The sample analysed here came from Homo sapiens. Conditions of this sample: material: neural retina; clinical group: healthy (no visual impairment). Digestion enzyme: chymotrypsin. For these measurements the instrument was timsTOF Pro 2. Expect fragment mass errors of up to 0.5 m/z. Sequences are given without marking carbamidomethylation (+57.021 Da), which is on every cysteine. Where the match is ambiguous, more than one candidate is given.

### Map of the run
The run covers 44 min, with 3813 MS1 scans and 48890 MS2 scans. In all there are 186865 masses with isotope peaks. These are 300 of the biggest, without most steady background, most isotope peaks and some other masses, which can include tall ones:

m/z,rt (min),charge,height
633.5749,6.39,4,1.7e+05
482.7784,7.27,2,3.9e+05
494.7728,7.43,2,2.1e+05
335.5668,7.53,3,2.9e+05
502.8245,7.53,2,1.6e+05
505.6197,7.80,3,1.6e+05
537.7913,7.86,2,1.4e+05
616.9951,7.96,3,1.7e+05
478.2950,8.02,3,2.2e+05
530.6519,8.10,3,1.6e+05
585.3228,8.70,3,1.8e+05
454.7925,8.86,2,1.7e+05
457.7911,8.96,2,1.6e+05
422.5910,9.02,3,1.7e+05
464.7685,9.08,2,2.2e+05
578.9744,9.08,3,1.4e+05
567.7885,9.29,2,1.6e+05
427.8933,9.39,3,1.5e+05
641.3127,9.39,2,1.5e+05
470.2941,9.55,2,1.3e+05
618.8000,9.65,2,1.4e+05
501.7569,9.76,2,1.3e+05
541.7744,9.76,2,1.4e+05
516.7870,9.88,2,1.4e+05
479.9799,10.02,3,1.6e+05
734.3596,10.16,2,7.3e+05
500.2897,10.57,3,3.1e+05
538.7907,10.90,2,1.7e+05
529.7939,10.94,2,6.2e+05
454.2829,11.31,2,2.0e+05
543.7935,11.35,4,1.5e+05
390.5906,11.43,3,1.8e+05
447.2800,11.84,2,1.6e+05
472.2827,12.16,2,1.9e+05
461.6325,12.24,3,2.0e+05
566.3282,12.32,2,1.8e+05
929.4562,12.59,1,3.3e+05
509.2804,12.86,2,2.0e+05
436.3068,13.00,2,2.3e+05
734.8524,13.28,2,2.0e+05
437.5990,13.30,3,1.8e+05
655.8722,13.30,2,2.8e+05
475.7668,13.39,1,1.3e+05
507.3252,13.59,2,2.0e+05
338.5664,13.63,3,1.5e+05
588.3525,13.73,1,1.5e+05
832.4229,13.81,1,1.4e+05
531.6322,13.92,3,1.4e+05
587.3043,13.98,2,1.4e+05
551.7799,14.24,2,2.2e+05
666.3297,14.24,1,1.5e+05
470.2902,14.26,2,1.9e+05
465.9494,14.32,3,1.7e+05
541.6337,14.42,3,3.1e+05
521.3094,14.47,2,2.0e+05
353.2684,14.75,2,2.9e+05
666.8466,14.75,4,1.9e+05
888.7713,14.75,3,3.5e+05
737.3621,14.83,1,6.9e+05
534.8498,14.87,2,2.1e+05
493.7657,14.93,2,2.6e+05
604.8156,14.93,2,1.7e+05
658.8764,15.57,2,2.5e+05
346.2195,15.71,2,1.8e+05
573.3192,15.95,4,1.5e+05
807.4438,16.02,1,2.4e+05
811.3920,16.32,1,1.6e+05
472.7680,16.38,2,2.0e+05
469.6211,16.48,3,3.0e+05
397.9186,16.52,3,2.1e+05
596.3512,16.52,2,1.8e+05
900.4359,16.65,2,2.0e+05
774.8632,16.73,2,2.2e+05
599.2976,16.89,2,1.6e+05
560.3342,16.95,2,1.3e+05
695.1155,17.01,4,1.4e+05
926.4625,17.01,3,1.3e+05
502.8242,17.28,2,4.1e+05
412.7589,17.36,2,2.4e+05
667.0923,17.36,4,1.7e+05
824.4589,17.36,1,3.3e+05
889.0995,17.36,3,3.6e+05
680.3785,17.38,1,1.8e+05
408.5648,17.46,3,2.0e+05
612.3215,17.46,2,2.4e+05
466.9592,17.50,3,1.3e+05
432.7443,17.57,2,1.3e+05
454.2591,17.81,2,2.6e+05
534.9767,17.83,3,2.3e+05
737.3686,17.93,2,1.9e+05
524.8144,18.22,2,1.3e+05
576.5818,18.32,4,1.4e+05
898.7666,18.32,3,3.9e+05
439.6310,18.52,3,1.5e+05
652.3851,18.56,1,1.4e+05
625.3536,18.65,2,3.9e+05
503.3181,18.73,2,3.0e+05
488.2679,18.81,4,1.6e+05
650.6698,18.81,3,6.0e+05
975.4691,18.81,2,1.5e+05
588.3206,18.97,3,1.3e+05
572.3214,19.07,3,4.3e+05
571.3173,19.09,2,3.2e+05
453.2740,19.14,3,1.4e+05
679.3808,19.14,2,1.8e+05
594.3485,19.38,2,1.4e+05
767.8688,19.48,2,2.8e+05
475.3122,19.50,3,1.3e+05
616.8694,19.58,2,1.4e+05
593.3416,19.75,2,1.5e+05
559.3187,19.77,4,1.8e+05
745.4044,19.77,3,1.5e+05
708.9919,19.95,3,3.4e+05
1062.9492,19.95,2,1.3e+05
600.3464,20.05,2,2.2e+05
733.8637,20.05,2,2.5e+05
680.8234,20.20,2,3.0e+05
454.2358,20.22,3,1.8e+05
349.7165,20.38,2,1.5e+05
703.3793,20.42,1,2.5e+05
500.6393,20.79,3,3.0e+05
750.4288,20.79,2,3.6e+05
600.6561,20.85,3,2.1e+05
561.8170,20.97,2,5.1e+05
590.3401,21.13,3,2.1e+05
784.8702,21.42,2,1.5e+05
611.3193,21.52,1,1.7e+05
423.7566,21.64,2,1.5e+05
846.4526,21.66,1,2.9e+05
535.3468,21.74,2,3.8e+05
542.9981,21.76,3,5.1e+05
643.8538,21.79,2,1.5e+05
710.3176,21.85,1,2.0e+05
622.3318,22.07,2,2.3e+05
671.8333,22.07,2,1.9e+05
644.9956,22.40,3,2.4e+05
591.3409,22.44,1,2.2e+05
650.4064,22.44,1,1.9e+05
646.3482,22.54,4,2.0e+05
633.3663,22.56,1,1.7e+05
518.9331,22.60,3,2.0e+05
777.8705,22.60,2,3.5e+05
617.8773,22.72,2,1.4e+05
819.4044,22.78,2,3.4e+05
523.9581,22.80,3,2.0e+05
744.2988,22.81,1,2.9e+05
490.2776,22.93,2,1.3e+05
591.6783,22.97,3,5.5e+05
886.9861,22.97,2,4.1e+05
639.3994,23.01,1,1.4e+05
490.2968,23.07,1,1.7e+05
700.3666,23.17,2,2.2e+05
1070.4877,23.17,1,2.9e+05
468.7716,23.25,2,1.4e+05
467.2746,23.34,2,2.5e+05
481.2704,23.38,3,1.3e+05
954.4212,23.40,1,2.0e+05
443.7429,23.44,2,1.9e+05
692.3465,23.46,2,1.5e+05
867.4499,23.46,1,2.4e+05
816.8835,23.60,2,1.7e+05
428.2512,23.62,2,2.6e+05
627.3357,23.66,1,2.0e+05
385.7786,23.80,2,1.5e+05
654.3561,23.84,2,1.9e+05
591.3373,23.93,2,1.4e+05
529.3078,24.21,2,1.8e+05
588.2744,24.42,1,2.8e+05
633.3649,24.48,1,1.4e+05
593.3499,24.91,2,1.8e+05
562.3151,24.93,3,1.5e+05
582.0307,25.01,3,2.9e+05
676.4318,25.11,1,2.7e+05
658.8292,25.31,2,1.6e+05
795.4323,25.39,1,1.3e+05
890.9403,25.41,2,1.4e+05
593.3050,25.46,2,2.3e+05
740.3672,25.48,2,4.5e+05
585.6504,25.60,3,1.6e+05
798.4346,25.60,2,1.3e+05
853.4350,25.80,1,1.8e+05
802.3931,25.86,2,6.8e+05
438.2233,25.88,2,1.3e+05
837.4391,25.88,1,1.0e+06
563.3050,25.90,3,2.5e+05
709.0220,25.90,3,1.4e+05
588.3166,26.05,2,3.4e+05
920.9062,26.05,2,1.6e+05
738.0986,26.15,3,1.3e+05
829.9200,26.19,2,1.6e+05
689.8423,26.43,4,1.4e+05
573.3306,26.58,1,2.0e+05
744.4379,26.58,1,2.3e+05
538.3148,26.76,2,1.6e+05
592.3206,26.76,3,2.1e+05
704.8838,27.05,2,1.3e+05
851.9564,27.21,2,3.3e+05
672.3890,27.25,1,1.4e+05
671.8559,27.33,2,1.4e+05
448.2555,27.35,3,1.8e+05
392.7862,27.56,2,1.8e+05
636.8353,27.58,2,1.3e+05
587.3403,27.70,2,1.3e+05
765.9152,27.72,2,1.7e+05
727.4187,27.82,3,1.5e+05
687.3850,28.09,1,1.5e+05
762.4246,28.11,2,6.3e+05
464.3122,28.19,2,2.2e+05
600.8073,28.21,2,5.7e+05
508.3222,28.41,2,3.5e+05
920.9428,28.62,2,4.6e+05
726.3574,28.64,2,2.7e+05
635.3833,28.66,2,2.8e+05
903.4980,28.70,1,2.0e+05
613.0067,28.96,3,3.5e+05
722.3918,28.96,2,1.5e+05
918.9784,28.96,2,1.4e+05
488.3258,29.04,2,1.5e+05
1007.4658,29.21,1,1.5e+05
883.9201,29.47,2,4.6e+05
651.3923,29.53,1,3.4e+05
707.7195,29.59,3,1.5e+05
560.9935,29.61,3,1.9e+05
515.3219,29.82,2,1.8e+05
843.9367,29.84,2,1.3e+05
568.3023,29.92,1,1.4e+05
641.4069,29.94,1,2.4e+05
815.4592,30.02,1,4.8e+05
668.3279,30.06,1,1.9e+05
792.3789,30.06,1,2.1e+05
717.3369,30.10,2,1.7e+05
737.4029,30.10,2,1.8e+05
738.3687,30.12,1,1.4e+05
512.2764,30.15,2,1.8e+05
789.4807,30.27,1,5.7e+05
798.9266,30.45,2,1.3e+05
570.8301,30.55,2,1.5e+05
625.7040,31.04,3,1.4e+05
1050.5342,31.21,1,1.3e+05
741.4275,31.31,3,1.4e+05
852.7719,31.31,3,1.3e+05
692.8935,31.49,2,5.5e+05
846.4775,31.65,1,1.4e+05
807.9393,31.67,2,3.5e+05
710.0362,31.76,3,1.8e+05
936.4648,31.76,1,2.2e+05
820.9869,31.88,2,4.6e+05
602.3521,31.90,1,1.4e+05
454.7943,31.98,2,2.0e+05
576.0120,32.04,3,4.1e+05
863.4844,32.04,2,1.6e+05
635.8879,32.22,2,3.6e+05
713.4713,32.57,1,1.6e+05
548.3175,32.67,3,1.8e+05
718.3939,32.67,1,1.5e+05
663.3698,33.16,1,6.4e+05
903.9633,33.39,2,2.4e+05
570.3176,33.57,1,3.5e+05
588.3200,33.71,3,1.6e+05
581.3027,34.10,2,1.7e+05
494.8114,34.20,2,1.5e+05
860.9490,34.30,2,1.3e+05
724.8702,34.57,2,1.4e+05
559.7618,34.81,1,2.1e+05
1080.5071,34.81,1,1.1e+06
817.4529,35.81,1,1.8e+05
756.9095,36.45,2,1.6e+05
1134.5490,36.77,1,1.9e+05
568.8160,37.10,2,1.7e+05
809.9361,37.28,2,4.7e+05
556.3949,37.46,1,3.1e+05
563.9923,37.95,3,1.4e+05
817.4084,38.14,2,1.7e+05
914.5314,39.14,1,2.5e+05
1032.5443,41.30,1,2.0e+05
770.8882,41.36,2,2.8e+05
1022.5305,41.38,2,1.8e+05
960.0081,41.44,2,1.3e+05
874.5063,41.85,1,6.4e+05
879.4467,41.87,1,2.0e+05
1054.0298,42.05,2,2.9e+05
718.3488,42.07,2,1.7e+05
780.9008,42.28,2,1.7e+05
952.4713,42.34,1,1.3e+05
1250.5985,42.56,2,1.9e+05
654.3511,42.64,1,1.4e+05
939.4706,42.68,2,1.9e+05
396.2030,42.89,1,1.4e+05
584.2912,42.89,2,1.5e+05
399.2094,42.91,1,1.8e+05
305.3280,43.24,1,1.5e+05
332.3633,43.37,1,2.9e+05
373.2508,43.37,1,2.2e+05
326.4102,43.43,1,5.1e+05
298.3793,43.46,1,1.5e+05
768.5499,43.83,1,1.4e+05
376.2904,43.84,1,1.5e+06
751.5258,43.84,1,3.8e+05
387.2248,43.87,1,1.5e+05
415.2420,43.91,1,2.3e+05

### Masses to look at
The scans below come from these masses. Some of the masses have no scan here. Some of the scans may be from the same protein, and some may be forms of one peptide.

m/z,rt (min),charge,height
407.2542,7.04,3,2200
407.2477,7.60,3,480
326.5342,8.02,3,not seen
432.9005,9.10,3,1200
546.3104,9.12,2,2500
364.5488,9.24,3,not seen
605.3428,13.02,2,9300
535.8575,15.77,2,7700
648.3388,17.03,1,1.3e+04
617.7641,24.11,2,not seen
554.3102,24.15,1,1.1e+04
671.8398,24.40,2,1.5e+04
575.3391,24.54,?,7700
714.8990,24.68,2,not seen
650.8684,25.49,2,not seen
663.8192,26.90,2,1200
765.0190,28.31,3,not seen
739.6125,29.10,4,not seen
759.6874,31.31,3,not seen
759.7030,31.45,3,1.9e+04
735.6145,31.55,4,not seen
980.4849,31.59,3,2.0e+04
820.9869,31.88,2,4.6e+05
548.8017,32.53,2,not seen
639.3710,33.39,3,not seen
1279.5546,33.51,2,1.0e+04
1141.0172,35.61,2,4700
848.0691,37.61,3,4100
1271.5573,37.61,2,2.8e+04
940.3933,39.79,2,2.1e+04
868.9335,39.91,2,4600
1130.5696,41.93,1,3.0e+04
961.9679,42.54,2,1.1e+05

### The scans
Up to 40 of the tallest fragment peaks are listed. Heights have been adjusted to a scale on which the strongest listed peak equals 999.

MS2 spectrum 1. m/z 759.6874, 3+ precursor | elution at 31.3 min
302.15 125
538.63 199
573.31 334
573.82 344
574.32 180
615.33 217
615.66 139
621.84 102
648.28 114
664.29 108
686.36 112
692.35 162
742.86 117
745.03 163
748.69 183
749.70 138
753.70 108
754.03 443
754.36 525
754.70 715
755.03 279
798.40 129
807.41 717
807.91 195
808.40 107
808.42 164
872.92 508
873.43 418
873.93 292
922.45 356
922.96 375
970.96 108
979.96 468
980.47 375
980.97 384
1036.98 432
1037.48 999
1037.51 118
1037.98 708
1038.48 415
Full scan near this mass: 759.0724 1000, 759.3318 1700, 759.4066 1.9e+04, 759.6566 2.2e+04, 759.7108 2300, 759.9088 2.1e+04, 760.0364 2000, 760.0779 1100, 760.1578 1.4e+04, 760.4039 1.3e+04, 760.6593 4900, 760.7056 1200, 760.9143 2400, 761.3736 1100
Candidates, best first:
- RKLNFNGEGEPEELMVDNW, probable
From: Carbonic anhydrase 2 (CA2, P00918)
Annotated peaks: y(2)-NH3 302.15 | b(10)^2 573.31 | b(16)^3 615.66 | b(11)^2 621.84 | y(5) 664.29 | b(12)^2 686.36 | precursor-H2O^3 754.03 | b(14)-H2O^2 798.40 | b(14)^2 807.41 | b(15)^2 872.92 | b(16)^2 922.45 | b(17)-H2O^2 970.96 | b(17)^2 979.96 | b(18)^2 1037.48

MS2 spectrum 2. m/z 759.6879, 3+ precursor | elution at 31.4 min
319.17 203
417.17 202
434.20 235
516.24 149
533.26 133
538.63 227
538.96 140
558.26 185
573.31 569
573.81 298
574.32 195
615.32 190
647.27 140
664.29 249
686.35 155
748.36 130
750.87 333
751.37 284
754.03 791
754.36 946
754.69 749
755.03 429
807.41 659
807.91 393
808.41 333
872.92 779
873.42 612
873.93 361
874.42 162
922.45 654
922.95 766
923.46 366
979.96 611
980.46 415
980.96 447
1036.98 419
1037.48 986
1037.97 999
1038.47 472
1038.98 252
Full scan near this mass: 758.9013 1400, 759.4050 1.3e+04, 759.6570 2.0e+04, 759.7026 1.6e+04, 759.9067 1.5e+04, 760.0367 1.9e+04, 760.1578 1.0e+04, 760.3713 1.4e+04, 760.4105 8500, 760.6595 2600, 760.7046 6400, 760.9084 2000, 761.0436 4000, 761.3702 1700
The same precursor as scan 1 and at about the same time. Shared peaks include scan 1's b(12)^2, b(14)^2, b(15)^2, b(16)^2, b(16)^3, b(17)^2, b(18)^2 and y(5).
Candidates, best first:
- RKLNFNGEGEPEELMVDNW, probable
From: Carbonic anhydrase 2 (CA2, P00918)
Annotated peaks: y(2) 319.17 | y(3)-NH3 417.17 | y(3) 434.20 | y(4)-NH3 516.24 | y(4) 533.26 | b(14)^3 538.63 | b(10)^2 573.31 | b(16)^3 615.32 | y(5)-NH3 647.27 | y(5) 664.29 | b(12)^2 686.35 | b(13)^2 750.87 | precursor-H2O^3 754.03 | b(14)^2 807.41 | b(15)^2 872.92 | b(16)^2 922.45 | b(17)^2 979.96 | b(18)^2 1037.48

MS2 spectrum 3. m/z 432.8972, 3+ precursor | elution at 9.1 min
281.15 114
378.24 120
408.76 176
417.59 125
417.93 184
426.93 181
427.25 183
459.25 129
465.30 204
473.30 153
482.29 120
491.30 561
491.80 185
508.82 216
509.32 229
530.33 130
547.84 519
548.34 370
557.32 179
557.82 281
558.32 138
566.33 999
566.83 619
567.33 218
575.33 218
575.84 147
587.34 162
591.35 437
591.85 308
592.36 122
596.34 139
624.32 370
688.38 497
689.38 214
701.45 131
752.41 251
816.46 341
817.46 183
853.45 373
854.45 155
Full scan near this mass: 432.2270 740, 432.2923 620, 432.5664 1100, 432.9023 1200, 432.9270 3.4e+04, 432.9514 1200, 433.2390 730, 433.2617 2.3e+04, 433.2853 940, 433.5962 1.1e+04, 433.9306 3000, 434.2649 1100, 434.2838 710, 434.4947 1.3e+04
Candidates, best first:
- DSIKTKGKSADF, secure
From: Carbonic anhydrase 2 (CA2, P00918)
Annotated peaks: y(2) 281.15 | b(9)^2 473.30 | y(9)^2 491.30 | b(10)^2 508.82 | y(10)^2 547.84 | b(11)-H2O^2 557.32 | b(11)^2 566.33 | y(5) 567.33 | y(11)^2 591.35 | y(6) 624.32 | y(7) 752.41 | y(8) 853.45 | y(8) 13C 854.45

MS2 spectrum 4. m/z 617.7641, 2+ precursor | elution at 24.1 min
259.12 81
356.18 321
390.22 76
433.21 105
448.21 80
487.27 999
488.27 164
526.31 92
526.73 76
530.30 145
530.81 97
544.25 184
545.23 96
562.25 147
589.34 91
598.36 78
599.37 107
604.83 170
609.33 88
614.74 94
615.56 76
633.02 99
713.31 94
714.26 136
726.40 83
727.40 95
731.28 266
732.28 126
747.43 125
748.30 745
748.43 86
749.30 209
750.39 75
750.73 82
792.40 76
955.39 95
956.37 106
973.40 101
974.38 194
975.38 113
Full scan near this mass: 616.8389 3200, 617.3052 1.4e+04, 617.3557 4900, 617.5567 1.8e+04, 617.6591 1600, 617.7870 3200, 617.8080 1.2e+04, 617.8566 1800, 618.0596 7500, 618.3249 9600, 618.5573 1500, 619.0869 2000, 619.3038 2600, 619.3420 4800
Candidates, best first:
- NFNGEGEPEEL, secure
From: Carbonic anhydrase 2 (CA2, P00918)
Annotated peaks: y(3) 390.22 | b(4) 433.21 | y(4) 487.27 | y(4) 13C 488.27 | b(5)-H2O 544.25 | b(5) 562.25 | y(5)-H2O 598.36 | b(7)-NH3 731.28 | b(7)-NH3 13C 732.28 | b(7) 748.30 | y(9)-H2O 955.39 | b(9)-H2O or y(9)-NH3 956.37 | y(9) 973.40 | b(9) 974.38 | b(9) 13C 975.38

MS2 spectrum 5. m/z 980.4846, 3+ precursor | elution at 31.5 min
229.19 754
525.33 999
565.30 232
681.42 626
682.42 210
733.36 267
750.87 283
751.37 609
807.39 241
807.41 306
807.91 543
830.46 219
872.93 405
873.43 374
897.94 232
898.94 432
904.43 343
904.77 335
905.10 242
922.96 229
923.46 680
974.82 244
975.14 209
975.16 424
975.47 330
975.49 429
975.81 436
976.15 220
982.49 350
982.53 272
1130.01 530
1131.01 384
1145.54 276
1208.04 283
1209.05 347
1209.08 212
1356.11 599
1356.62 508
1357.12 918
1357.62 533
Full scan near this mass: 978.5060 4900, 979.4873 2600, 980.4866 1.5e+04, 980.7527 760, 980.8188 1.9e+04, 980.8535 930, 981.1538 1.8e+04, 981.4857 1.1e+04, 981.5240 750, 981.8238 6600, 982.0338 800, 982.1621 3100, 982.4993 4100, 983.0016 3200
Compared with scan 2, this peptide measures about 662.39 Da heavier. Shared peaks include that scan's b(13)^2, b(14)^2 and b(15)^2.
Candidates, best first:
- RKLNFNGEGEPEELMVDNWRPAQPL, probable
From: Carbonic anhydrase 2 (CA2, P00918)
Annotated peaks: y(2) 229.19 | y(5) 525.33 | y(6) 681.42 | y(6) 13C 682.42 | b(13)^2 750.87 | b(14)^2 807.41 | b(7) 830.46 | b(15)^2 872.93 | y(15)^2 897.94 | b(23)^3 904.77 | precursor-H2O^3 974.82 | b(19)^2 1130.01 | b(10) 1145.54 | b(20)^2 1208.04 | b(23)^2 1356.11

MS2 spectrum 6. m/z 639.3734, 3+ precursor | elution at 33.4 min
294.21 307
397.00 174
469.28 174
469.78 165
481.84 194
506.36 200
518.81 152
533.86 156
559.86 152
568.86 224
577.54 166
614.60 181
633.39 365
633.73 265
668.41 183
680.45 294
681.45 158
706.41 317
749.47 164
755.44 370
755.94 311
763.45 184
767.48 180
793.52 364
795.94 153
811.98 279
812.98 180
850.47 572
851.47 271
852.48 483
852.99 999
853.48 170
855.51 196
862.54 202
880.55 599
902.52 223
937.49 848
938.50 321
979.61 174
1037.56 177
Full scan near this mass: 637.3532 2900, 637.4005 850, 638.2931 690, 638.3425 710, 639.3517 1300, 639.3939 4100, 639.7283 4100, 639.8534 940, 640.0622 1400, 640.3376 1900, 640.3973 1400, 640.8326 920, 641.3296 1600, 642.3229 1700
Candidates, best first:
- IVLKEPISVSSEQVLKF, secure
From: Carbonic anhydrase 2 (CA2, P00918)
Annotated peaks: y(2) 294.21 | y(8)^2 469.28 | y(4) 506.36 | y(9)^2 518.81 | b(10)^2 533.86 | b(11)^2 577.54 | precursor-H2O^3 633.39 | b(6) 680.45 | b(6) 13C 681.45 | b(14)^2 755.44 | y(6) 763.45 | b(7) 793.52 | y(14)^2 795.94 | b(15)^2 811.98 | y(7) 850.47 | y(7) 13C 851.47 | y(15)^2 852.48 | b(8)-H2O 862.54 | b(8) 880.55 | y(8) 937.49 | y(8) 13C 938.50 | b(9) 979.61

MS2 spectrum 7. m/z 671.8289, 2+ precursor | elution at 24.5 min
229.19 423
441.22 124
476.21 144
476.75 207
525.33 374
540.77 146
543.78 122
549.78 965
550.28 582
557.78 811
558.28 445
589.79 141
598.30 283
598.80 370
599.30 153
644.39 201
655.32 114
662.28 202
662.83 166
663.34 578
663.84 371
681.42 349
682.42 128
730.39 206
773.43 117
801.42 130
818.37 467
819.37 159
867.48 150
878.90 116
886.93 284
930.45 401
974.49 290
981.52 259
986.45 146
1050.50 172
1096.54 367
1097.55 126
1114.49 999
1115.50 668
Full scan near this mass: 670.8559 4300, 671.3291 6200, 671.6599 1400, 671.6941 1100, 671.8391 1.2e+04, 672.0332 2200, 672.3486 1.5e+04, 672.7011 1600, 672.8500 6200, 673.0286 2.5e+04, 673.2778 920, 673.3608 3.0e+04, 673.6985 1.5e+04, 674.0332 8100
Compared with scan 5, the neutral mass is about 1596.79 Da lighter. The peaks in common include scan 5's y(2), y(5) and y(6). Shifted by that mass, divided by the ion's charge: that scan's b(23)^2 to 557.78 (b(9)^2 here).
Candidates, best first:
- M[+15.9949]VDNWRPAQPL, secure
From: Carbonic anhydrase 2 (CA2, P00918)
Annotated peaks: y(2) 229.19 | b(4) 476.21 | y(5) 525.33 | b(9)^2 557.78 | y(10)^2 598.80 | b(5) 662.28 | precursor-H2O^2 662.83 | y(6) 681.42 | y(6) 13C 682.42 | b(6)-NH3 801.42 | b(6) 818.37 | b(6) 13C 819.37 | y(7) 867.48 | y(8) 981.52 | b(8) 986.45 | y(9) 1096.54 | y(9) 13C 1097.55 | b(9) 1114.49 | b(9) 13C 1115.50

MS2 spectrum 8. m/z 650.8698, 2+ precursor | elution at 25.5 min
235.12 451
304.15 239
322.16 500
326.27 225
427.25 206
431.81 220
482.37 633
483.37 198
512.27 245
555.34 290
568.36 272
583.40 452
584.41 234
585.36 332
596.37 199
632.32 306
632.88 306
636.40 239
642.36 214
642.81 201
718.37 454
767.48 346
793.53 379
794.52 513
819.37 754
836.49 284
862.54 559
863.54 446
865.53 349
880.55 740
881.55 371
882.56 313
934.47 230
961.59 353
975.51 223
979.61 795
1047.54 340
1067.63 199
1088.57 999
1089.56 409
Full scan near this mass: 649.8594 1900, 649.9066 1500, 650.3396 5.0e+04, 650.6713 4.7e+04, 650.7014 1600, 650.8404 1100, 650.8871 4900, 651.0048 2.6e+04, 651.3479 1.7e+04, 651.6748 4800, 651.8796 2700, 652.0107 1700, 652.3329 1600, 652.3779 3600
Relative to scan 6, the neutral mass is about 615.37 Da lighter. The peaks in common include that scan's b(7), b(8) and b(9). Shifted by that mass: scan 6's y(7) to 235.12 (y(2) here), y(8) to 322.16 (y(3) here).
Candidates, best first:
- IVLKEPISVSSE, secure
From: Carbonic anhydrase 2 (CA2, P00918)
Annotated peaks: y(2) 235.12 | y(3)-H2O 304.15 | y(3) 322.16 | b(3) 326.27 | a(5) 555.34 | b(5) 583.40 | b(5) 13C 584.41 | y(7) 718.37 | b(7) 793.53 | b(8)-H2O 862.54 | b(8) 880.55 | b(8) 13C 881.55 | b(9)-H2O 961.59 | y(9) 975.51 | b(9) 979.61 | y(10) 1088.57 | y(10) 13C 1089.56

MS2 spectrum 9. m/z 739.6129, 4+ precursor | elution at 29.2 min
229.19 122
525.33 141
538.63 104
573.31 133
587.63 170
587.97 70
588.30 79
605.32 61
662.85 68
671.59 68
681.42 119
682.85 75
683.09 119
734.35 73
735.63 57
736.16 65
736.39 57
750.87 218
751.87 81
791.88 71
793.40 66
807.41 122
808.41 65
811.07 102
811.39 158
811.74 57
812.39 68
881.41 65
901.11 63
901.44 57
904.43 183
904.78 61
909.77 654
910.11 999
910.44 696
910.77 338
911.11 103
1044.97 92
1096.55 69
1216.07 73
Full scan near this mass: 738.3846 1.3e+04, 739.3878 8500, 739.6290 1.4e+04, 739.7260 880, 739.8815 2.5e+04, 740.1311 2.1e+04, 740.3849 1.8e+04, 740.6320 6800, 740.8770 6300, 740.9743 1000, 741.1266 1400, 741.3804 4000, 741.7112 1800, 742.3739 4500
Against scan 5, the neutral mass is about 15.99 Da heavier. The peaks in common include that scan's b(13)^2, b(14)^2, y(2), y(5) and y(6). Moved by the same mass, divided by the ion's charge: scan 5's b(20)^2 to 1216.07, b(23)^3 to 910.11.
Candidates, best first:
- RKLNFNGEGEPEELM[+15.9949]VDNWRPAQPL, probable
From: Carbonic anhydrase 2 (CA2, P00918)
Annotated peaks: y(2) 229.19 | y(5) 525.33 | b(14)^3 538.63 | b(10)^2 573.31 | b(15)^3 587.63 | y(6) 681.42 | b(13)^2 750.87 | b(14)^2 807.41 | b(20)^3 811.39 | b(23)^3 910.11 | b(18)^2 1044.97 | y(9) 1096.55 | b(20)^2 1216.07

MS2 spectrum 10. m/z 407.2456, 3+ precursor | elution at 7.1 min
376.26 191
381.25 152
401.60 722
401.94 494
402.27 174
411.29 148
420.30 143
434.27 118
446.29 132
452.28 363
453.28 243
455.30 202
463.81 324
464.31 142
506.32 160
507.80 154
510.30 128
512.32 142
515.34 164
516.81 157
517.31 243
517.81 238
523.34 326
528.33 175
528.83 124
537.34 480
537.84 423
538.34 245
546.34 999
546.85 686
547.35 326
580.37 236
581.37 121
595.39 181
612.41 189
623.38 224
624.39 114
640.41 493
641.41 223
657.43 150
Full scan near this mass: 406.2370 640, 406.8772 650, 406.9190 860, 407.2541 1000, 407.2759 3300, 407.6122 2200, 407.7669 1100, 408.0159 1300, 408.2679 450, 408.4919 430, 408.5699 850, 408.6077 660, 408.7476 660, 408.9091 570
Candidates, best first:
- KNRQIKASFK, secure
From: Carbonic anhydrase 2 (CA2, P00918)
Annotated peaks: y(3) 381.25 | precursor-H2O^3 401.60 | y(7)^2 or b(7)-H2O^2 411.29 | b(7)^2 420.30 | y(4) 452.28 | b(8)^2 463.81 | b(9)^2 537.34 | y(9)^2 546.34 | y(5) 580.37 | y(5) 13C 581.37 | b(5) 640.41 | b(5) 13C 641.41

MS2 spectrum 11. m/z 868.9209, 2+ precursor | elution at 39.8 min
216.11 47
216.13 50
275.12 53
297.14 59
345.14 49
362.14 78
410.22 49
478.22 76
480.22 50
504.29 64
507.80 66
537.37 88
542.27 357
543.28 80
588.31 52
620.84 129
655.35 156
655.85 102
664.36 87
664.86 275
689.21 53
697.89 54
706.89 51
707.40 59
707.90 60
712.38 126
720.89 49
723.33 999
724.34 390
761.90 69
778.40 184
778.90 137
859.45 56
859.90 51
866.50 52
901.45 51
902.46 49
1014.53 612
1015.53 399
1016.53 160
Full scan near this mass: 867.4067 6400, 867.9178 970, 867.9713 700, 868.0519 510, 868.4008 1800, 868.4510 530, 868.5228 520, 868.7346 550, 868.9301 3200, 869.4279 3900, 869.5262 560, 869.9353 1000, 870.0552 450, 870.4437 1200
Candidates, best first:
- TNFDPRGLLPESLDY, probable
From: Carbonic anhydrase 2 (CA2, P00918)
Annotated peaks: b(2) 216.13 | y(2) 297.14 | b(3)-H2O 345.14 | y(3) 410.22 | b(4) 478.22 | y(4)-NH3 480.22 | b(11)^2 620.84 | b(12)-H2O^2 655.35 | b(12)^2 664.36 | y(6) 723.33 | y(6) 13C 724.34 | b(14)^2 778.40 | precursor-H2O^2 859.90 | b(8) 901.45 | b(9) 1014.53 | b(9) 13C 1015.53

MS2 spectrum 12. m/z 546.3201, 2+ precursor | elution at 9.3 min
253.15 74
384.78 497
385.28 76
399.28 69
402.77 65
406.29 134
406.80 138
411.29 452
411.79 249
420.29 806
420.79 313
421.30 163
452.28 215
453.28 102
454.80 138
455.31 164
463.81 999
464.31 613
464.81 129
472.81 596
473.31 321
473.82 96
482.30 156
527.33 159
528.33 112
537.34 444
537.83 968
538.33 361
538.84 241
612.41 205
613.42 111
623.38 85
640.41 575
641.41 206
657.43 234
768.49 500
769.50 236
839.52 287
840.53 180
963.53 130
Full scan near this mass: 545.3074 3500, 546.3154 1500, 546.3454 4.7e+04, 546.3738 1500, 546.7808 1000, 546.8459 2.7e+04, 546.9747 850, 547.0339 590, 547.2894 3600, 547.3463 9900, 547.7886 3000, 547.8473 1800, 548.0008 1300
Compared with scan 10, this peptide measures about 128.09 Da lighter. Shared peaks include scan 10's b(5), b(7)^2 and b(8)^2. Moved by the same mass, divided by the ion's charge: that scan's y(3) to 253.15 (y(2) here), y(5) to 452.28 (y(4) here), y(9)^2 to 482.30 (y(8)^2 here).
Candidates, best first:
- KNRQIKASF, secure
From: Carbonic anhydrase 2 (CA2, P00918)
Annotated peaks: y(2) 253.15 | b(6)^2 384.78 | b(3) 399.28 | b(7)^2 420.29 | y(4) 452.28 | b(8)^2 463.81 | y(8)^2 482.30 | b(4) 527.33 | precursor-H2O^2 537.34 | a(5) 612.41 | b(5)-NH3 623.38 | b(5) 640.41 | b(5) 13C 641.41 | b(6) 768.49 | b(6) 13C 769.50 | b(7) 839.52 | b(7) 13C 840.53 | y(8) 963.53

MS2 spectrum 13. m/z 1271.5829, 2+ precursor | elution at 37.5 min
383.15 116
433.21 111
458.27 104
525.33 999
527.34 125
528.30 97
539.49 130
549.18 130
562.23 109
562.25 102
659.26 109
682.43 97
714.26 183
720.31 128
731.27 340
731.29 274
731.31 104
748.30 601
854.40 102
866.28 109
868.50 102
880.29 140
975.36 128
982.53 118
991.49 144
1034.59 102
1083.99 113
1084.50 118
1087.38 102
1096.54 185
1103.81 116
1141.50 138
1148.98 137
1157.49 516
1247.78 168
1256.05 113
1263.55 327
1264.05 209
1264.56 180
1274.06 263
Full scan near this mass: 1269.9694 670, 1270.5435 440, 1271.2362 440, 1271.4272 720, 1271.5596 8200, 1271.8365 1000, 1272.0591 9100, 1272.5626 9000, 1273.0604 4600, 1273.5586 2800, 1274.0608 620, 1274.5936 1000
Against scan 5, this peptide measures about 397.28 Da lighter. Recurring here: that scan's y(5). Moved by the same mass, divided by the ion's charge: that scan's b(7) to 433.21 (b(4) here), b(10) to 748.30 (b(7) here), b(23)^2 to 1157.49 (b(20)^2 here).
Candidates, best first:
- NFNGEGEPEELMVDNWRPAQPL, probable
From: Carbonic anhydrase 2 (CA2, P00918)
Annotated peaks: b(4) 433.21 | y(5) 525.33 | b(5) 562.23 | a(7) or y(12)^2 720.31 | b(7)-NH3 731.27 | b(7) 748.30 | y(19)^2 1083.99 | y(9) 1096.54 | b(20)^2 1157.49 | precursor-NH3^2 1263.55

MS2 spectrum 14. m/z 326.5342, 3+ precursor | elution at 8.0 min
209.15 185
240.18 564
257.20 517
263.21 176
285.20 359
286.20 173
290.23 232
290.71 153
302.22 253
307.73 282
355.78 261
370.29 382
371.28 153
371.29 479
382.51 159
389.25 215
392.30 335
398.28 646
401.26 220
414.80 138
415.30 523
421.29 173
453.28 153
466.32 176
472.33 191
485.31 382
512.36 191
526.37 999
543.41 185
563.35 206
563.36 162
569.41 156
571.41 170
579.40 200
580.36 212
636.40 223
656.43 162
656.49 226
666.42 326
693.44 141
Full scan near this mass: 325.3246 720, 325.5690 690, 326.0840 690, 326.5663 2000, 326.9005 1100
Candidates, best first:
- RQIKASFK, outside chance
From: Carbonic anhydrase 2 (CA2, P00918), if the peptide is right
Annotated peaks: a(2) 257.20 | b(2) 285.20 | a(3) 370.29 | b(3) 398.28 | b(4) 526.37 | y(5) 580.36 | y(6) 693.44

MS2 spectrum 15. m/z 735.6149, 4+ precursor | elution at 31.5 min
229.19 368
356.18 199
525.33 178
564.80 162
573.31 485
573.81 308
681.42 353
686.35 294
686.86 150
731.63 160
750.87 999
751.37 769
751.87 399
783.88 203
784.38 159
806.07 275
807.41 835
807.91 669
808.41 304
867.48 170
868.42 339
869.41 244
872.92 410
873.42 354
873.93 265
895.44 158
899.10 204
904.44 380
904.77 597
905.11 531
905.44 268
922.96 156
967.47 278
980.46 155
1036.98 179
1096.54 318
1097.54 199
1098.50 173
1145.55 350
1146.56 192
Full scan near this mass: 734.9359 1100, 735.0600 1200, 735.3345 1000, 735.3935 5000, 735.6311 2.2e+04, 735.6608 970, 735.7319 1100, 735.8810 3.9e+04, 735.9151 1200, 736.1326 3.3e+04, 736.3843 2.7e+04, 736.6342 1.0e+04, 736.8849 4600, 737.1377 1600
Same neutral mass as scan 5, in a different charge state and at about the same time. Recurring here: scan 5's b(10), b(13)^2, b(14)^2, b(15)^2, b(23)^3, y(2), y(5) and y(6).
Candidates, best first:
- RKLNFNGEGEPEELMVDNWRPAQPL, probable
From: Carbonic anhydrase 2 (CA2, P00918)
Annotated peaks: y(2) 229.19 | y(5) 525.33 | b(10)^2 573.31 | y(6) 681.42 | b(12)^2 686.35 | b(13)^2 750.87 | b(20)^3 806.07 | b(14)^2 807.41 | y(7) 867.48 | b(15)^2 872.92 | b(23)^3 904.77 | b(17)^2 980.46 | b(18)^2 1036.98 | y(9) 1096.54 | y(9) 13C 1097.54 | b(10) 1145.55 | b(10) 13C 1146.56

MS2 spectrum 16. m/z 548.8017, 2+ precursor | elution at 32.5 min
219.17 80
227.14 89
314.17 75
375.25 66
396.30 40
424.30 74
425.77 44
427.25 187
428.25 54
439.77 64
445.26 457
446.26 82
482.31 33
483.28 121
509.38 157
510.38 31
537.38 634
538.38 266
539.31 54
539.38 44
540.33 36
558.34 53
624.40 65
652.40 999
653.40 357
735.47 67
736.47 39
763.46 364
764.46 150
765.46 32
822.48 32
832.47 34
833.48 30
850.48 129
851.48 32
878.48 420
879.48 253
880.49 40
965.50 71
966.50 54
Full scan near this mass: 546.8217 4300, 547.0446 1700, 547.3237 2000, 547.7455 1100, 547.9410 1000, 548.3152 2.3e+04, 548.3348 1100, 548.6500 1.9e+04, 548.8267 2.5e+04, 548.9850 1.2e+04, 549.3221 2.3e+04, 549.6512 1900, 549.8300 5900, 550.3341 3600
Candidates, best first:
- DPRGLLPESL, secure
From: Carbonic anhydrase 2 (CA2, P00918)
Annotated peaks: y(2) 219.17 | b(7)^2 375.25 | y(4)-H2O 427.25 | b(8)^2 439.77 | y(4) 445.26 | y(4) 13C 446.26 | y(9)-H2O^2 482.31 | b(9)^2 483.28 | b(5) 539.31 | y(5) 558.34 | a(6) 624.40 | b(6) 652.40 | b(6) 13C 653.40 | a(8) 850.48 | b(8) 878.48 | b(8) 13C 879.48 | b(9) 965.50 | b(9) 13C 966.50

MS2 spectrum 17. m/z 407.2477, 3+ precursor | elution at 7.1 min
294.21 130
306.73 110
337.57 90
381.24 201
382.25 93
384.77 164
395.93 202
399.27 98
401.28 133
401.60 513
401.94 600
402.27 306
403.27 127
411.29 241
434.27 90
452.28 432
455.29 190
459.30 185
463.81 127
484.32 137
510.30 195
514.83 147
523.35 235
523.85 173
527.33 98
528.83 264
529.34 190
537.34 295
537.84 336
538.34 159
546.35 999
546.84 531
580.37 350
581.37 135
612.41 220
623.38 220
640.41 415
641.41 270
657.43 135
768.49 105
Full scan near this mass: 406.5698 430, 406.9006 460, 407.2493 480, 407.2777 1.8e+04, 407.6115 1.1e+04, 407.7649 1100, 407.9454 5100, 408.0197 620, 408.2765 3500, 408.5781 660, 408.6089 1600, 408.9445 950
Same precursor as scan 10 and at about the same time. Shared peaks include that scan's b(5), b(8)^2, y(3), y(4), y(5) and y(9)^2.
Candidates, best first:
- KNRQIKASFK, secure
From: Carbonic anhydrase 2 (CA2, P00918)
Annotated peaks: y(2) 294.21 | y(3) 381.24 | b(6)^2 384.77 | b(3) 399.27 | precursor-H2O^3 401.60 | y(7)^2 or b(7)-H2O^2 411.29 | y(4)-H2O 434.27 | y(4) 452.28 | b(8)^2 463.81 | b(4)-NH3 510.30 | b(4) 527.33 | b(9)^2 or y(9)-H2O^2 537.34 | y(9)^2 546.35 | y(5) 580.37 | y(5) 13C 581.37 | b(5) 640.41 | b(6) 768.49

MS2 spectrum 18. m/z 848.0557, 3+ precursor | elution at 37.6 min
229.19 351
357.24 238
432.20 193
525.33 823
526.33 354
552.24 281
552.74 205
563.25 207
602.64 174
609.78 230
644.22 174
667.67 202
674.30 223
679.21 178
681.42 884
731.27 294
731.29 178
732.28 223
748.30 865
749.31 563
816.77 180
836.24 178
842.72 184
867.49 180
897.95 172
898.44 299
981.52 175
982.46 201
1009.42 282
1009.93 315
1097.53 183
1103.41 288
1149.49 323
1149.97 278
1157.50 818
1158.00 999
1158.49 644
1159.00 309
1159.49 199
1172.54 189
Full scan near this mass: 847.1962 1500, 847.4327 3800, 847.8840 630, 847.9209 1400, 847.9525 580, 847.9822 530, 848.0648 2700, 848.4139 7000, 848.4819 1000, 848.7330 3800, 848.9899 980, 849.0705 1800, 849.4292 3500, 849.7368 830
Relative to scan 15, the neutral mass is about 397.29 Da lighter. Shared peaks include that scan's y(2), y(5), y(6) and y(7). Shifted by that mass, divided by the ion's charge: that scan's b(10) to 748.30 (b(7) here), b(13)^2 to 552.24 (b(10)^2 here), b(15)^2 to 674.30 (b(12)^2 here).
Candidates, best first:
- NFNGEGEPEELMVDNWRPAQPL, probable
From: Carbonic anhydrase 2 (CA2, P00918)
Annotated peaks: y(2) 229.19 | y(3) 357.24 | y(5) 525.33 | y(5) 13C 526.33 | b(10)^2 552.24 | b(12)^2 674.30 | y(6) 681.42 | b(7)-NH3 731.27 | b(7) 748.30 | y(7) 867.49 | y(15)^2 898.44 | y(8) 981.52 | y(17)-NH3^2 or y(17)-H2O^2 982.46 | b(17)^2 1009.93 | b(10) 1103.41 | b(20)^2 1158.00

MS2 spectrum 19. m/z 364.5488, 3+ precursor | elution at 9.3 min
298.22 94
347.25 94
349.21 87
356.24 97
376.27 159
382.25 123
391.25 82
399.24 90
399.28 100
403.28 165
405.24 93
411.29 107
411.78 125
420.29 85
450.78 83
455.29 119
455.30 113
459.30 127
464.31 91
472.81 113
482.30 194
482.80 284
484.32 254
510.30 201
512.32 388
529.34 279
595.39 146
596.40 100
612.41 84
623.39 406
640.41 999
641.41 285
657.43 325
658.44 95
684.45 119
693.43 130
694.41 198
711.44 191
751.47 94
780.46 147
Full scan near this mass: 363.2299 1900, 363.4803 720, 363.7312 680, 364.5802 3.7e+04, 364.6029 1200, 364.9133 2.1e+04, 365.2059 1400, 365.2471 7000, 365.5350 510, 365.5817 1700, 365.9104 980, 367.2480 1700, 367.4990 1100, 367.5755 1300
Relative to scan 17, this peptide measures about 128.10 Da lighter. Shifted by that mass: scan 17's b(4) to 399.28 (b(3) here), b(5) to 512.32 (b(4) here), b(6) to 640.41 (b(5) here).
Candidates, best first:
- NRQIKASFK, secure
From: Carbonic anhydrase 2 (CA2, P00918)
Annotated peaks: y(6)^2 or b(6)-H2O^2 347.25 | b(6)^2 356.24 | b(3) 399.28 | y(7)^2 411.29 | b(4) 512.32 | b(5) 640.41 | b(5) 13C 641.41 | y(6) 693.43 | b(6) 711.44

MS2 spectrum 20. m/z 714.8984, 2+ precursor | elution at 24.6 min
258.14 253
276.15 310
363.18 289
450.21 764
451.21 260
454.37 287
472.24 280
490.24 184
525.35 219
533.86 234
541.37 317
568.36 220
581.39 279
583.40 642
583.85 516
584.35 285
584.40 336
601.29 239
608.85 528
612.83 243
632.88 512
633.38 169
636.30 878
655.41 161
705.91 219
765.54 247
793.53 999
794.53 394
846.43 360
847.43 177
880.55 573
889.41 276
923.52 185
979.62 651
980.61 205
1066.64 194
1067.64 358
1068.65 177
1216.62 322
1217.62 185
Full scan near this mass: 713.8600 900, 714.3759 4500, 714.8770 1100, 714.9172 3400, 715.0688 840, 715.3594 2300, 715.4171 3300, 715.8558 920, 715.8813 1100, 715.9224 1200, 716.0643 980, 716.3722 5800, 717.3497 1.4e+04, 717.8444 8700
Against scan 8, the neutral mass is about 128.06 Da heavier. Shared peaks include scan 8's b(5), b(7), b(8) and b(9). Moved by the same mass: that scan's b(3) to 454.37 (b(4) here), y(2) to 363.18 (y(3) here), y(3) to 450.21 (y(4) here), y(7) to 846.43 (y(8) here), y(10) to 1216.62 (y(11) here).
Candidates, best first:
- IVLKEPISVSSEQ, secure
From: Carbonic anhydrase 2 (CA2, P00918)
Annotated peaks: y(2)-H2O 258.14 | y(2) 276.15 | y(3) 363.18 | y(4) 450.21 | y(4) 13C 451.21 | b(4) 454.37 | b(10)^2 533.86 | b(5) 583.40 | y(11)^2 608.85 | y(6) 636.30 | precursor-H2O^2 705.91 | a(7) 765.54 | b(7) 793.53 | b(7) 13C 794.53 | y(8) 846.43 | y(8) 13C 847.43 | b(8) 880.55 | b(9) 979.62 | b(9) 13C 980.61 | b(10) 1066.64 | y(11) 1216.62 | y(11) 13C 1217.62

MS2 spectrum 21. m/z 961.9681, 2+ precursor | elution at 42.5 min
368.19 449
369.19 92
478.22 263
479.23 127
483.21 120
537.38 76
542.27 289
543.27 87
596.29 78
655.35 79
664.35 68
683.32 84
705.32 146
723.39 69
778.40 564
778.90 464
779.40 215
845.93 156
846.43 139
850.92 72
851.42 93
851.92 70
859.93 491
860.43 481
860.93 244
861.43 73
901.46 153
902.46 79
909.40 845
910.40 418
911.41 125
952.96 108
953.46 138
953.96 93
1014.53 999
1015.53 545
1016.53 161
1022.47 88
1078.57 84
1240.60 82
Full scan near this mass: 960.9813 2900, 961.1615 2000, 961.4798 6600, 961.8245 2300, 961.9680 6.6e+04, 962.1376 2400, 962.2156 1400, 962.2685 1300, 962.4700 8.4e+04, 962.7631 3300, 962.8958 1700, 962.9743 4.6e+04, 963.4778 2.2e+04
Against scan 11, this peptide measures about 186.09 Da heavier. Shared peaks include scan 11's b(4), b(8), b(9), b(12)^2 and b(14)^2. Moved by the same mass: scan 11's y(2) to 483.21 (y(3) here), y(3) to 596.29 (y(4) here), y(6) to 909.40 (y(7) here).
Candidates, best first:
- TNFDPRGLLPESLDYW, secure
From: Carbonic anhydrase 2 (CA2, P00918)
Annotated peaks: y(2) 368.19 | y(2) 13C 369.19 | b(4) 478.22 | y(3) 483.21 | y(4) 596.29 | b(12)-H2O^2 655.35 | b(12)^2 664.35 | y(5) 683.32 | y(12)^2 723.39 | b(14)^2 778.40 | b(15)-H2O^2 850.92 | b(15)^2 859.93 | b(8) 901.46 | y(7) 909.40 | y(7) 13C 910.40 | precursor-H2O^2 952.96 | b(9) 1014.53 | b(9) 13C 1015.53 | y(8) 1022.47 | b(11) 1240.60

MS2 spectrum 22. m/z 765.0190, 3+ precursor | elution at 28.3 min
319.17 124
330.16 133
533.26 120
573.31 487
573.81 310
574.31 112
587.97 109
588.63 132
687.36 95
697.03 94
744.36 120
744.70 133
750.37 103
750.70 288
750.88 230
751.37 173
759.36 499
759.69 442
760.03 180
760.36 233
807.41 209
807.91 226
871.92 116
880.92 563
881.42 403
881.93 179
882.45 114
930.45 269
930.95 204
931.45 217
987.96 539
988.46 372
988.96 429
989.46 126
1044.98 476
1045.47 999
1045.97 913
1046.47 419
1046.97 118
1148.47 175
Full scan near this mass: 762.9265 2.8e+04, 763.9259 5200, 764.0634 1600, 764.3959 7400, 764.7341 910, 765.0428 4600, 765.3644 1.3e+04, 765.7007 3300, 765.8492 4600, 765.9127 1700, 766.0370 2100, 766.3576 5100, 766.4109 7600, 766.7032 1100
Compared with scan 2, the neutral mass is about 15.99 Da heavier. Recurring here: scan 2's b(10)^2, b(13)^2, b(14)^2, y(2) and y(4). Moved by the same mass, divided by the ion's charge: scan 2's b(15)^2 to 880.92, b(16)^2 to 930.45, b(17)^2 to 987.96, b(18)^2 to 1045.47.
Candidates, best first:
- RKLNFNGEGEPEELM[+15.9949]VDNW, probable
From: Carbonic anhydrase 2 (CA2, P00918)
Annotated peaks: y(2) 319.17 | b(5)^2 330.16 | y(4) 533.26 | b(10)^2 573.31 | b(15)^3 587.97 | b(13)^2 750.70 | precursor-H2O^3 759.36 | b(14)^2 807.41 | b(15)-H2O^2 871.92 | b(15)^2 880.92 | b(16)^2 930.45 | b(17)^2 987.96 | b(18)^2 1045.47 | y(9) 1148.47

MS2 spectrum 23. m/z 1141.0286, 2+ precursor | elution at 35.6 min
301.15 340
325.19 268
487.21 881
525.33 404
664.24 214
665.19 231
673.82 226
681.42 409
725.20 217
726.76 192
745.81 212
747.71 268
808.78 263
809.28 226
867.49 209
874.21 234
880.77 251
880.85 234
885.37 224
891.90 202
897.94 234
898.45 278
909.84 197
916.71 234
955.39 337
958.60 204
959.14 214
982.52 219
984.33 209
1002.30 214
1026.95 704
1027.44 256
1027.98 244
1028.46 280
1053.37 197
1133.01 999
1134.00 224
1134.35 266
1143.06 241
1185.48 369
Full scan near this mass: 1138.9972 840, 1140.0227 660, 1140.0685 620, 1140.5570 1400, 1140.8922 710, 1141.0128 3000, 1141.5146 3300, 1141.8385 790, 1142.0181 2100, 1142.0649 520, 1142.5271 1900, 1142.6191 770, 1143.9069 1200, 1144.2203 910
Against scan 18, the neutral mass is about 261.10 Da lighter. Shared peaks include that scan's y(5), y(6) and y(7). Shifted by that mass, divided by the ion's charge: that scan's b(7) to 487.21 (b(5) here), b(20)^2 to 1026.95 (b(18)^2 here).
Candidates, best first:
- NGEGEPEELMVDNWRPAQPL, probable
From: Carbonic anhydrase 2 (CA2, P00918)
Annotated peaks: b(3) 301.15 | b(5) 487.21 | y(5) 525.33 | y(6) 681.42 | y(7) 867.49 | y(15)^2 897.94 | b(9) 955.39 | b(18)^2 1026.95 | precursor-NH3^2 1133.01 | b(11) 1185.48

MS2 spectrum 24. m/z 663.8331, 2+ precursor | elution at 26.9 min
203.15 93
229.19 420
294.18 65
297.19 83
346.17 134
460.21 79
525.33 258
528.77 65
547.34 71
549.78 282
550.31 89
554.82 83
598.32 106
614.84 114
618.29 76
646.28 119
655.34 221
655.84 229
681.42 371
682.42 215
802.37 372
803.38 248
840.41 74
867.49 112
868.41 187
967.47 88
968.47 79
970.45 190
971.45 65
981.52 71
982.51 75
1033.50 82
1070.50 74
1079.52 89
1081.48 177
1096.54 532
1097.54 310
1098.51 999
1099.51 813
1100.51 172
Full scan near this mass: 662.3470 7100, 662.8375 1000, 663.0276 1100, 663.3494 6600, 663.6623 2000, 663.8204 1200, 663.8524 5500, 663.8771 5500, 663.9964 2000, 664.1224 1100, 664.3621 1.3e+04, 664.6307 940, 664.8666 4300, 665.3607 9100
Against scan 7, this peptide measures about 15.99 Da lighter. Recurring here: scan 7's y(2), y(5), y(6), y(7), y(8) and y(9). Moved by the same mass: that scan's b(4) to 460.21, b(5) to 646.28, b(6) to 802.37, b(8) to 970.45, b(9) to 1098.51.
Candidates, best first:
- MVDNWRPAQPL, secure
From: Carbonic anhydrase 2 (CA2, P00918)
Annotated peaks: a(2) 203.15 | y(2) 229.19 | b(3) 346.17 | b(4) 460.21 | y(5) 525.33 | b(9)^2 549.78 | y(10)^2 or b(10)^2 598.32 | a(5) 618.29 | b(5) 646.28 | y(6) 681.42 | y(6) 13C 682.42 | b(6) 802.37 | b(6) 13C 803.38 | y(7) 867.49 | b(8) 970.45 | b(8) 13C 971.45 | y(8) 981.52 | a(9) 1070.50 | y(9)-NH3 1079.52 | b(9)-NH3 1081.48 | y(9) 1096.54 | y(9) 13C 1097.54 | b(9) 1098.51 | b(9) 13C 1099.51

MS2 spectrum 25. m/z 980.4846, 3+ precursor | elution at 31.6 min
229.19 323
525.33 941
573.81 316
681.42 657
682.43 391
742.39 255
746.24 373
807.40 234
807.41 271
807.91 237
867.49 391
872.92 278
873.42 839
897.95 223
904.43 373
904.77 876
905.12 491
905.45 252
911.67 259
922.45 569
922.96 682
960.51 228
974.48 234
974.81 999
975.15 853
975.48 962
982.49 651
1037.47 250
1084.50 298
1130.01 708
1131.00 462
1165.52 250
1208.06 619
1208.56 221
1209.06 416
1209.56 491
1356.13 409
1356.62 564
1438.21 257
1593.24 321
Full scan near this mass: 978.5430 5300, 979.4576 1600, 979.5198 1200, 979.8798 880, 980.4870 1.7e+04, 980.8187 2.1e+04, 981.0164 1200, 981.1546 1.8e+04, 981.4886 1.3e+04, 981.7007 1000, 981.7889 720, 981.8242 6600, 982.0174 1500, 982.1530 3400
Same precursor as scan 5 and at about the same time. The peaks in common include scan 5's b(15)^2, b(19)^2, b(20)^2, b(23)^3, y(2), y(5), y(6) and y(15)^2.
Candidates, best first:
- RKLNFNGEGEPEELMVDNWRPAQPL, probable
From: Carbonic anhydrase 2 (CA2, P00918)
Annotated peaks: y(2) 229.19 | y(5) 525.33 | y(6) 681.42 | b(14)^2 807.41 | y(7) 867.49 | b(15)^2 872.92 | y(15)^2 897.95 | b(23)^3 904.77 | b(16)^2 922.45 | precursor-H2O^3 974.81 | b(18)^2 1037.47 | y(19)^2 1084.50 | b(19)^2 1130.01 | b(20)^2 1208.06 | b(23)^2 1356.62

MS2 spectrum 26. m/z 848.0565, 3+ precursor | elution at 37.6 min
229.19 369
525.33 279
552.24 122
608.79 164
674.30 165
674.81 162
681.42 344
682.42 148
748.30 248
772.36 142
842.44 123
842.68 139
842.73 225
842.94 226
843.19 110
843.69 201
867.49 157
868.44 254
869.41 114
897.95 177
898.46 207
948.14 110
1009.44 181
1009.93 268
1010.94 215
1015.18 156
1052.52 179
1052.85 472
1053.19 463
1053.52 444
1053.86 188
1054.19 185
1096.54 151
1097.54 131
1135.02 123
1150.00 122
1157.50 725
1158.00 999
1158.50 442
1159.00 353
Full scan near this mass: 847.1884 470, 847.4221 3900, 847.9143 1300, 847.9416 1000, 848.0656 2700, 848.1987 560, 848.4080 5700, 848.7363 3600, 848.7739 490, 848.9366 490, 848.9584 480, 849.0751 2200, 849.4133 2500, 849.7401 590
Same precursor as scan 18 and at about the same time. The peaks in common include that scan's b(12)^2, b(17)^2, b(20)^2, y(2), y(5), y(6), y(7) and y(15)^2.
Candidates, best first:
- NFNGEGEPEELMVDNWRPAQPL, probable
From: Carbonic anhydrase 2 (CA2, P00918)
Annotated peaks: y(2) 229.19 | y(5) 525.33 | b(11)^2 608.79 | b(12)^2 674.30 | y(6) 681.42 | y(6) 13C 682.42 | b(7) 748.30 | b(14)-H2O^2 772.36 | precursor-H2O^3 842.44 | y(7) 867.49 | y(15)^2 897.95 | b(17)^2 1009.93 | y(9) 1096.54 | y(9) 13C 1097.54 | b(20)^2 1158.00

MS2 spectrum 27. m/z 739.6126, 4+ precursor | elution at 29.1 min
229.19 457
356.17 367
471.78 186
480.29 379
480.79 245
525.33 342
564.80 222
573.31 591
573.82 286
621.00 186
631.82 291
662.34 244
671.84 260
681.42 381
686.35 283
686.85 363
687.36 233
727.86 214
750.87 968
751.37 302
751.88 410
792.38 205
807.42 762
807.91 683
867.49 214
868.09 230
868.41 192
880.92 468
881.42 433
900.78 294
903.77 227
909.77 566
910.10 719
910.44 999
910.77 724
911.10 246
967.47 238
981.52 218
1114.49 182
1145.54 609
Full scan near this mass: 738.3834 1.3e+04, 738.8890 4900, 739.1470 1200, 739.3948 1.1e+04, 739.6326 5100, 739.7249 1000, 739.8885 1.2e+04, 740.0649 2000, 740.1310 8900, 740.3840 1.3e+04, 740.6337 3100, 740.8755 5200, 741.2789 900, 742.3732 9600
Same precursor as scan 9 and at about the same time. The peaks in common include that scan's b(10)^2, b(13)^2, b(14)^2, b(23)^3, y(2), y(5) and y(6).
Candidates, best first:
- RKLNFNGEGEPEELM[+15.9949]VDNWRPAQPL, secure
From: Carbonic anhydrase 2 (CA2, P00918)
Annotated peaks: y(2) 229.19 | b(8)^2 480.29 | y(5) 525.33 | b(10)^2 573.31 | b(16)^3 621.00 | y(11)^2 671.84 | y(6) 681.42 | b(12)^2 686.35 | b(13)^2 750.87 | b(14)^2 807.42 | y(7) 867.49 | b(15)^2 880.92 | b(23)^3 910.10 | y(8) 981.52 | b(10) 1145.54

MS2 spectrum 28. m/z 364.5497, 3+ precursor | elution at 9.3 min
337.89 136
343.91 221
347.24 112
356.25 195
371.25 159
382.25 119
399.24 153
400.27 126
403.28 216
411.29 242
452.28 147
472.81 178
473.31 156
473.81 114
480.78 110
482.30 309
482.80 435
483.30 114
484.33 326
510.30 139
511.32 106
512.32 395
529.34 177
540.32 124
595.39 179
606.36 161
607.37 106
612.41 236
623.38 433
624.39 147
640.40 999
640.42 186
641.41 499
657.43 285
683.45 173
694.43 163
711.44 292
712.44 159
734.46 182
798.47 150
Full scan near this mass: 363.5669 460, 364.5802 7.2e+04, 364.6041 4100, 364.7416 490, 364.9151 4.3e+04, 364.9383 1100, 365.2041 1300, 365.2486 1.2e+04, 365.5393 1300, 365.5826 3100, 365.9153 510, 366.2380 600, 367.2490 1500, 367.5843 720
The same precursor as scan 19 and at about the same time. Shared peaks include scan 19's b(3), b(4), b(5), b(6), b(6)^2 and y(7)^2.
Candidates, best first:
- NRQIKASFK, secure
From: Carbonic anhydrase 2 (CA2, P00918)
Annotated peaks: y(6)^2 or b(6)-H2O^2 347.24 | b(6)^2 356.25 | a(3) 371.25 | b(3) 399.24 | y(7)^2 411.29 | y(4) 452.28 | b(8)^2 473.31 | b(4) 512.32 | b(5) 640.40 | b(6) 711.44 | b(6) 13C 712.44 | b(7) 798.47

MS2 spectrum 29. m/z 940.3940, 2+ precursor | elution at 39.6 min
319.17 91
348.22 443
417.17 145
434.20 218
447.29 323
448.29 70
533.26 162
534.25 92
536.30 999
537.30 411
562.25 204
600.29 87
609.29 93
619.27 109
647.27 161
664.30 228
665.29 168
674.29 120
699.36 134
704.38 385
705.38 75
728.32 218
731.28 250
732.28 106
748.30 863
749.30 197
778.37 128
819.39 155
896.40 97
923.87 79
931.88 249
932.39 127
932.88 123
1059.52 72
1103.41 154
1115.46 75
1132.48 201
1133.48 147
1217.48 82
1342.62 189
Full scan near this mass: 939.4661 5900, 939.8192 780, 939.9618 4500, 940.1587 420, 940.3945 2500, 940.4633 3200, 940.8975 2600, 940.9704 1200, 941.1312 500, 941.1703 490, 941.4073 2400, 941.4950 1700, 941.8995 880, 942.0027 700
Relative to scan 2, the neutral mass is about 397.27 Da lighter. Shared peaks include that scan's y(2), y(3), y(4) and y(5).
Candidates, best first:
- NFNGEGEPEELMVDNW, secure
From: Carbonic anhydrase 2 (CA2, P00918)
Annotated peaks: y(2) 319.17 | a(3) 348.22 | y(3)-NH3 417.17 | y(3) 434.20 | y(4) 533.26 | b(5) 562.25 | b(6) 619.27 | y(5)-NH3 647.27 | y(5) 664.30 | b(7)-NH3 731.28 | b(7)-NH3 13C 732.28 | b(7) 748.30 | b(7) 13C 749.30 | b(10) 1103.41 | y(9)-NH3 1115.46 | y(9) 1132.48 | y(9) 13C 1133.48

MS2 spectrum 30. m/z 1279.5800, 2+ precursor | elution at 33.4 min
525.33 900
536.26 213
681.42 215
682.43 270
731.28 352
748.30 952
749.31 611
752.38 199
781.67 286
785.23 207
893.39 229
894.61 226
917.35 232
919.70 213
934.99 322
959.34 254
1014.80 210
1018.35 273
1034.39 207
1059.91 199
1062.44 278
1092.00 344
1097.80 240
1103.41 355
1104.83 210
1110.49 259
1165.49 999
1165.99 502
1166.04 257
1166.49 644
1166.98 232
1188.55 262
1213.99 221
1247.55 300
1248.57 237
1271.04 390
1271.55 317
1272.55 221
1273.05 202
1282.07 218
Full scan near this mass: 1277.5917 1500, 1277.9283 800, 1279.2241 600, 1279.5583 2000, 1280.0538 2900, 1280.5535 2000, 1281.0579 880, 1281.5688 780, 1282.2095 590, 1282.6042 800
Compared with scan 13, the neutral mass is about 15.99 Da heavier. Recurring here: that scan's b(7) and y(5). Shifted by that mass, divided by the ion's charge: that scan's b(20)^2 to 1165.49, y(19)^2 to 1092.00.
Candidates, best first:
- NFNGEGEPEELM[+15.9949]VDNWRPAQPL, probable
From: Carbonic anhydrase 2 (CA2, P00918)
Annotated peaks: y(5) 525.33 | y(6) 681.42 | b(7)-NH3 731.28 | b(7) 748.30 | y(19)^2 1092.00 | b(10) 1103.41 | b(20)^2 1165.49 | a(11) 1188.55 | precursor-NH3^2 1271.55

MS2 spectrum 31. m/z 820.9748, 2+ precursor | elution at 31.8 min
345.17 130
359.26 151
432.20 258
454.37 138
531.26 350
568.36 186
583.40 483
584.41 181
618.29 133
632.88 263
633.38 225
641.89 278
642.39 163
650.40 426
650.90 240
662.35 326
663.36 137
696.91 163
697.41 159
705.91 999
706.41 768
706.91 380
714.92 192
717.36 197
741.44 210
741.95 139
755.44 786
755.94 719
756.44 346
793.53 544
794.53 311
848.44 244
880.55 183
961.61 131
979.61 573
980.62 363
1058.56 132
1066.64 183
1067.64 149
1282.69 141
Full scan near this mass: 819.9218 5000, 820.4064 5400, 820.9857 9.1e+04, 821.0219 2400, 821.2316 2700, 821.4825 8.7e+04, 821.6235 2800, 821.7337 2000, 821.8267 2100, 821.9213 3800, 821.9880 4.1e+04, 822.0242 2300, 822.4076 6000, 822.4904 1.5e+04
Compared with scan 20, this peptide measures about 212.15 Da heavier. Recurring here: that scan's b(4), b(5), b(7), b(8), b(9) and b(10). Shifted by that mass, divided by the ion's charge: that scan's y(4) to 662.35 (y(6) here), y(6) to 848.44 (y(8) here), y(8) to 1058.56 (y(10) here), y(11)^2 to 714.92 (y(13)^2 here).
Candidates, best first:
- IVLKEPISVSSEQVL, secure
From: Carbonic anhydrase 2 (CA2, P00918)
Annotated peaks: y(3) 359.26 | b(4) 454.37 | b(5) 583.40 | b(5) 13C 584.41 | b(12)^2 641.89 | y(6) 662.35 | b(13)^2 or y(13)-H2O^2 705.91 | y(13)^2 714.92 | b(14)^2 or y(14)-H2O^2 755.44 | b(7) 793.53 | b(7) 13C 794.53 | y(8) 848.44 | b(8) 880.55 | y(9) or b(9)-H2O 961.61 | b(9) 979.61 | b(9) 13C 980.62 | y(10) 1058.56 | b(10) 1066.64 | b(10) 13C 1067.64 | b(12) 1282.69

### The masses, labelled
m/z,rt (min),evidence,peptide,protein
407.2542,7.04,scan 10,KNRQIKASFK,CA2
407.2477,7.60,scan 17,KNRQIKASFK,CA2
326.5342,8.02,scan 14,RQIKASFK (only a guess),"CA2, if the peptide is right"
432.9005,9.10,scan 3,DSIKTKGKSADF,CA2
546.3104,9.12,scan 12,KNRQIKASF,CA2
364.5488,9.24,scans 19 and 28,NRQIKASFK,CA2
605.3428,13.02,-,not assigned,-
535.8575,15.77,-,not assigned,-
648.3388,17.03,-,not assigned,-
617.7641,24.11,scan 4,NFNGEGEPEEL,CA2
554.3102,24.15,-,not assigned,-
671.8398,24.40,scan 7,M[+15.9949]VDNWRPAQPL,CA2
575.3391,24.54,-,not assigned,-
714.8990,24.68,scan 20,IVLKEPISVSSEQ,CA2
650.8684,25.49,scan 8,IVLKEPISVSSE,CA2
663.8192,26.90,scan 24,MVDNWRPAQPL,CA2
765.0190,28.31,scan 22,RKLNFNGEGEPEELM[+15.9949]VDNW,CA2
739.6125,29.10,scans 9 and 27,RKLNFNGEGEPEELM[+15.9949]VDNWRPAQPL,CA2
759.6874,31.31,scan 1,RKLNFNGEGEPEELMVDNW,CA2
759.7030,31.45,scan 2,RKLNFNGEGEPEELMVDNW,CA2
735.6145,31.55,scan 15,RKLNFNGEGEPEELMVDNWRPAQPL,CA2
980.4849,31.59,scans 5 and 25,RKLNFNGEGEPEELMVDNWRPAQPL,CA2
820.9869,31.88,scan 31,IVLKEPISVSSEQVL,CA2
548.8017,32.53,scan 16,DPRGLLPESL,CA2
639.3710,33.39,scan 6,IVLKEPISVSSEQVLKF,CA2
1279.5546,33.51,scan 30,NFNGEGEPEELM[+15.9949]VDNWRPAQPL,CA2
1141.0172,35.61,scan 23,NGEGEPEELMVDNWRPAQPL,CA2
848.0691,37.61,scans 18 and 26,NFNGEGEPEELMVDNWRPAQPL,CA2
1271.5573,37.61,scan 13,NFNGEGEPEELMVDNWRPAQPL,CA2
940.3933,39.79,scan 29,NFNGEGEPEELMVDNW,CA2
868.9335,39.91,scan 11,TNFDPRGLLPESLDY,CA2
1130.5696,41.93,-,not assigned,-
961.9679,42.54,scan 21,TNFDPRGLLPESLDYW,CA2

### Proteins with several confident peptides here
- Scans 1, 2, 3, 4, 5, 6, 7, 8, 9, 10, 11, 12, 13, 15, 16, 17, 18, 19, 20, 21, 22, 23, 24, 25, 26, 27, 28, 29, 30 and 31: 18 peptides of Carbonic anhydrase 2 (CA2, P00918). These scans cover residues 164-191 and 209-260 of its 260 residues. Scan 14 may belong here too.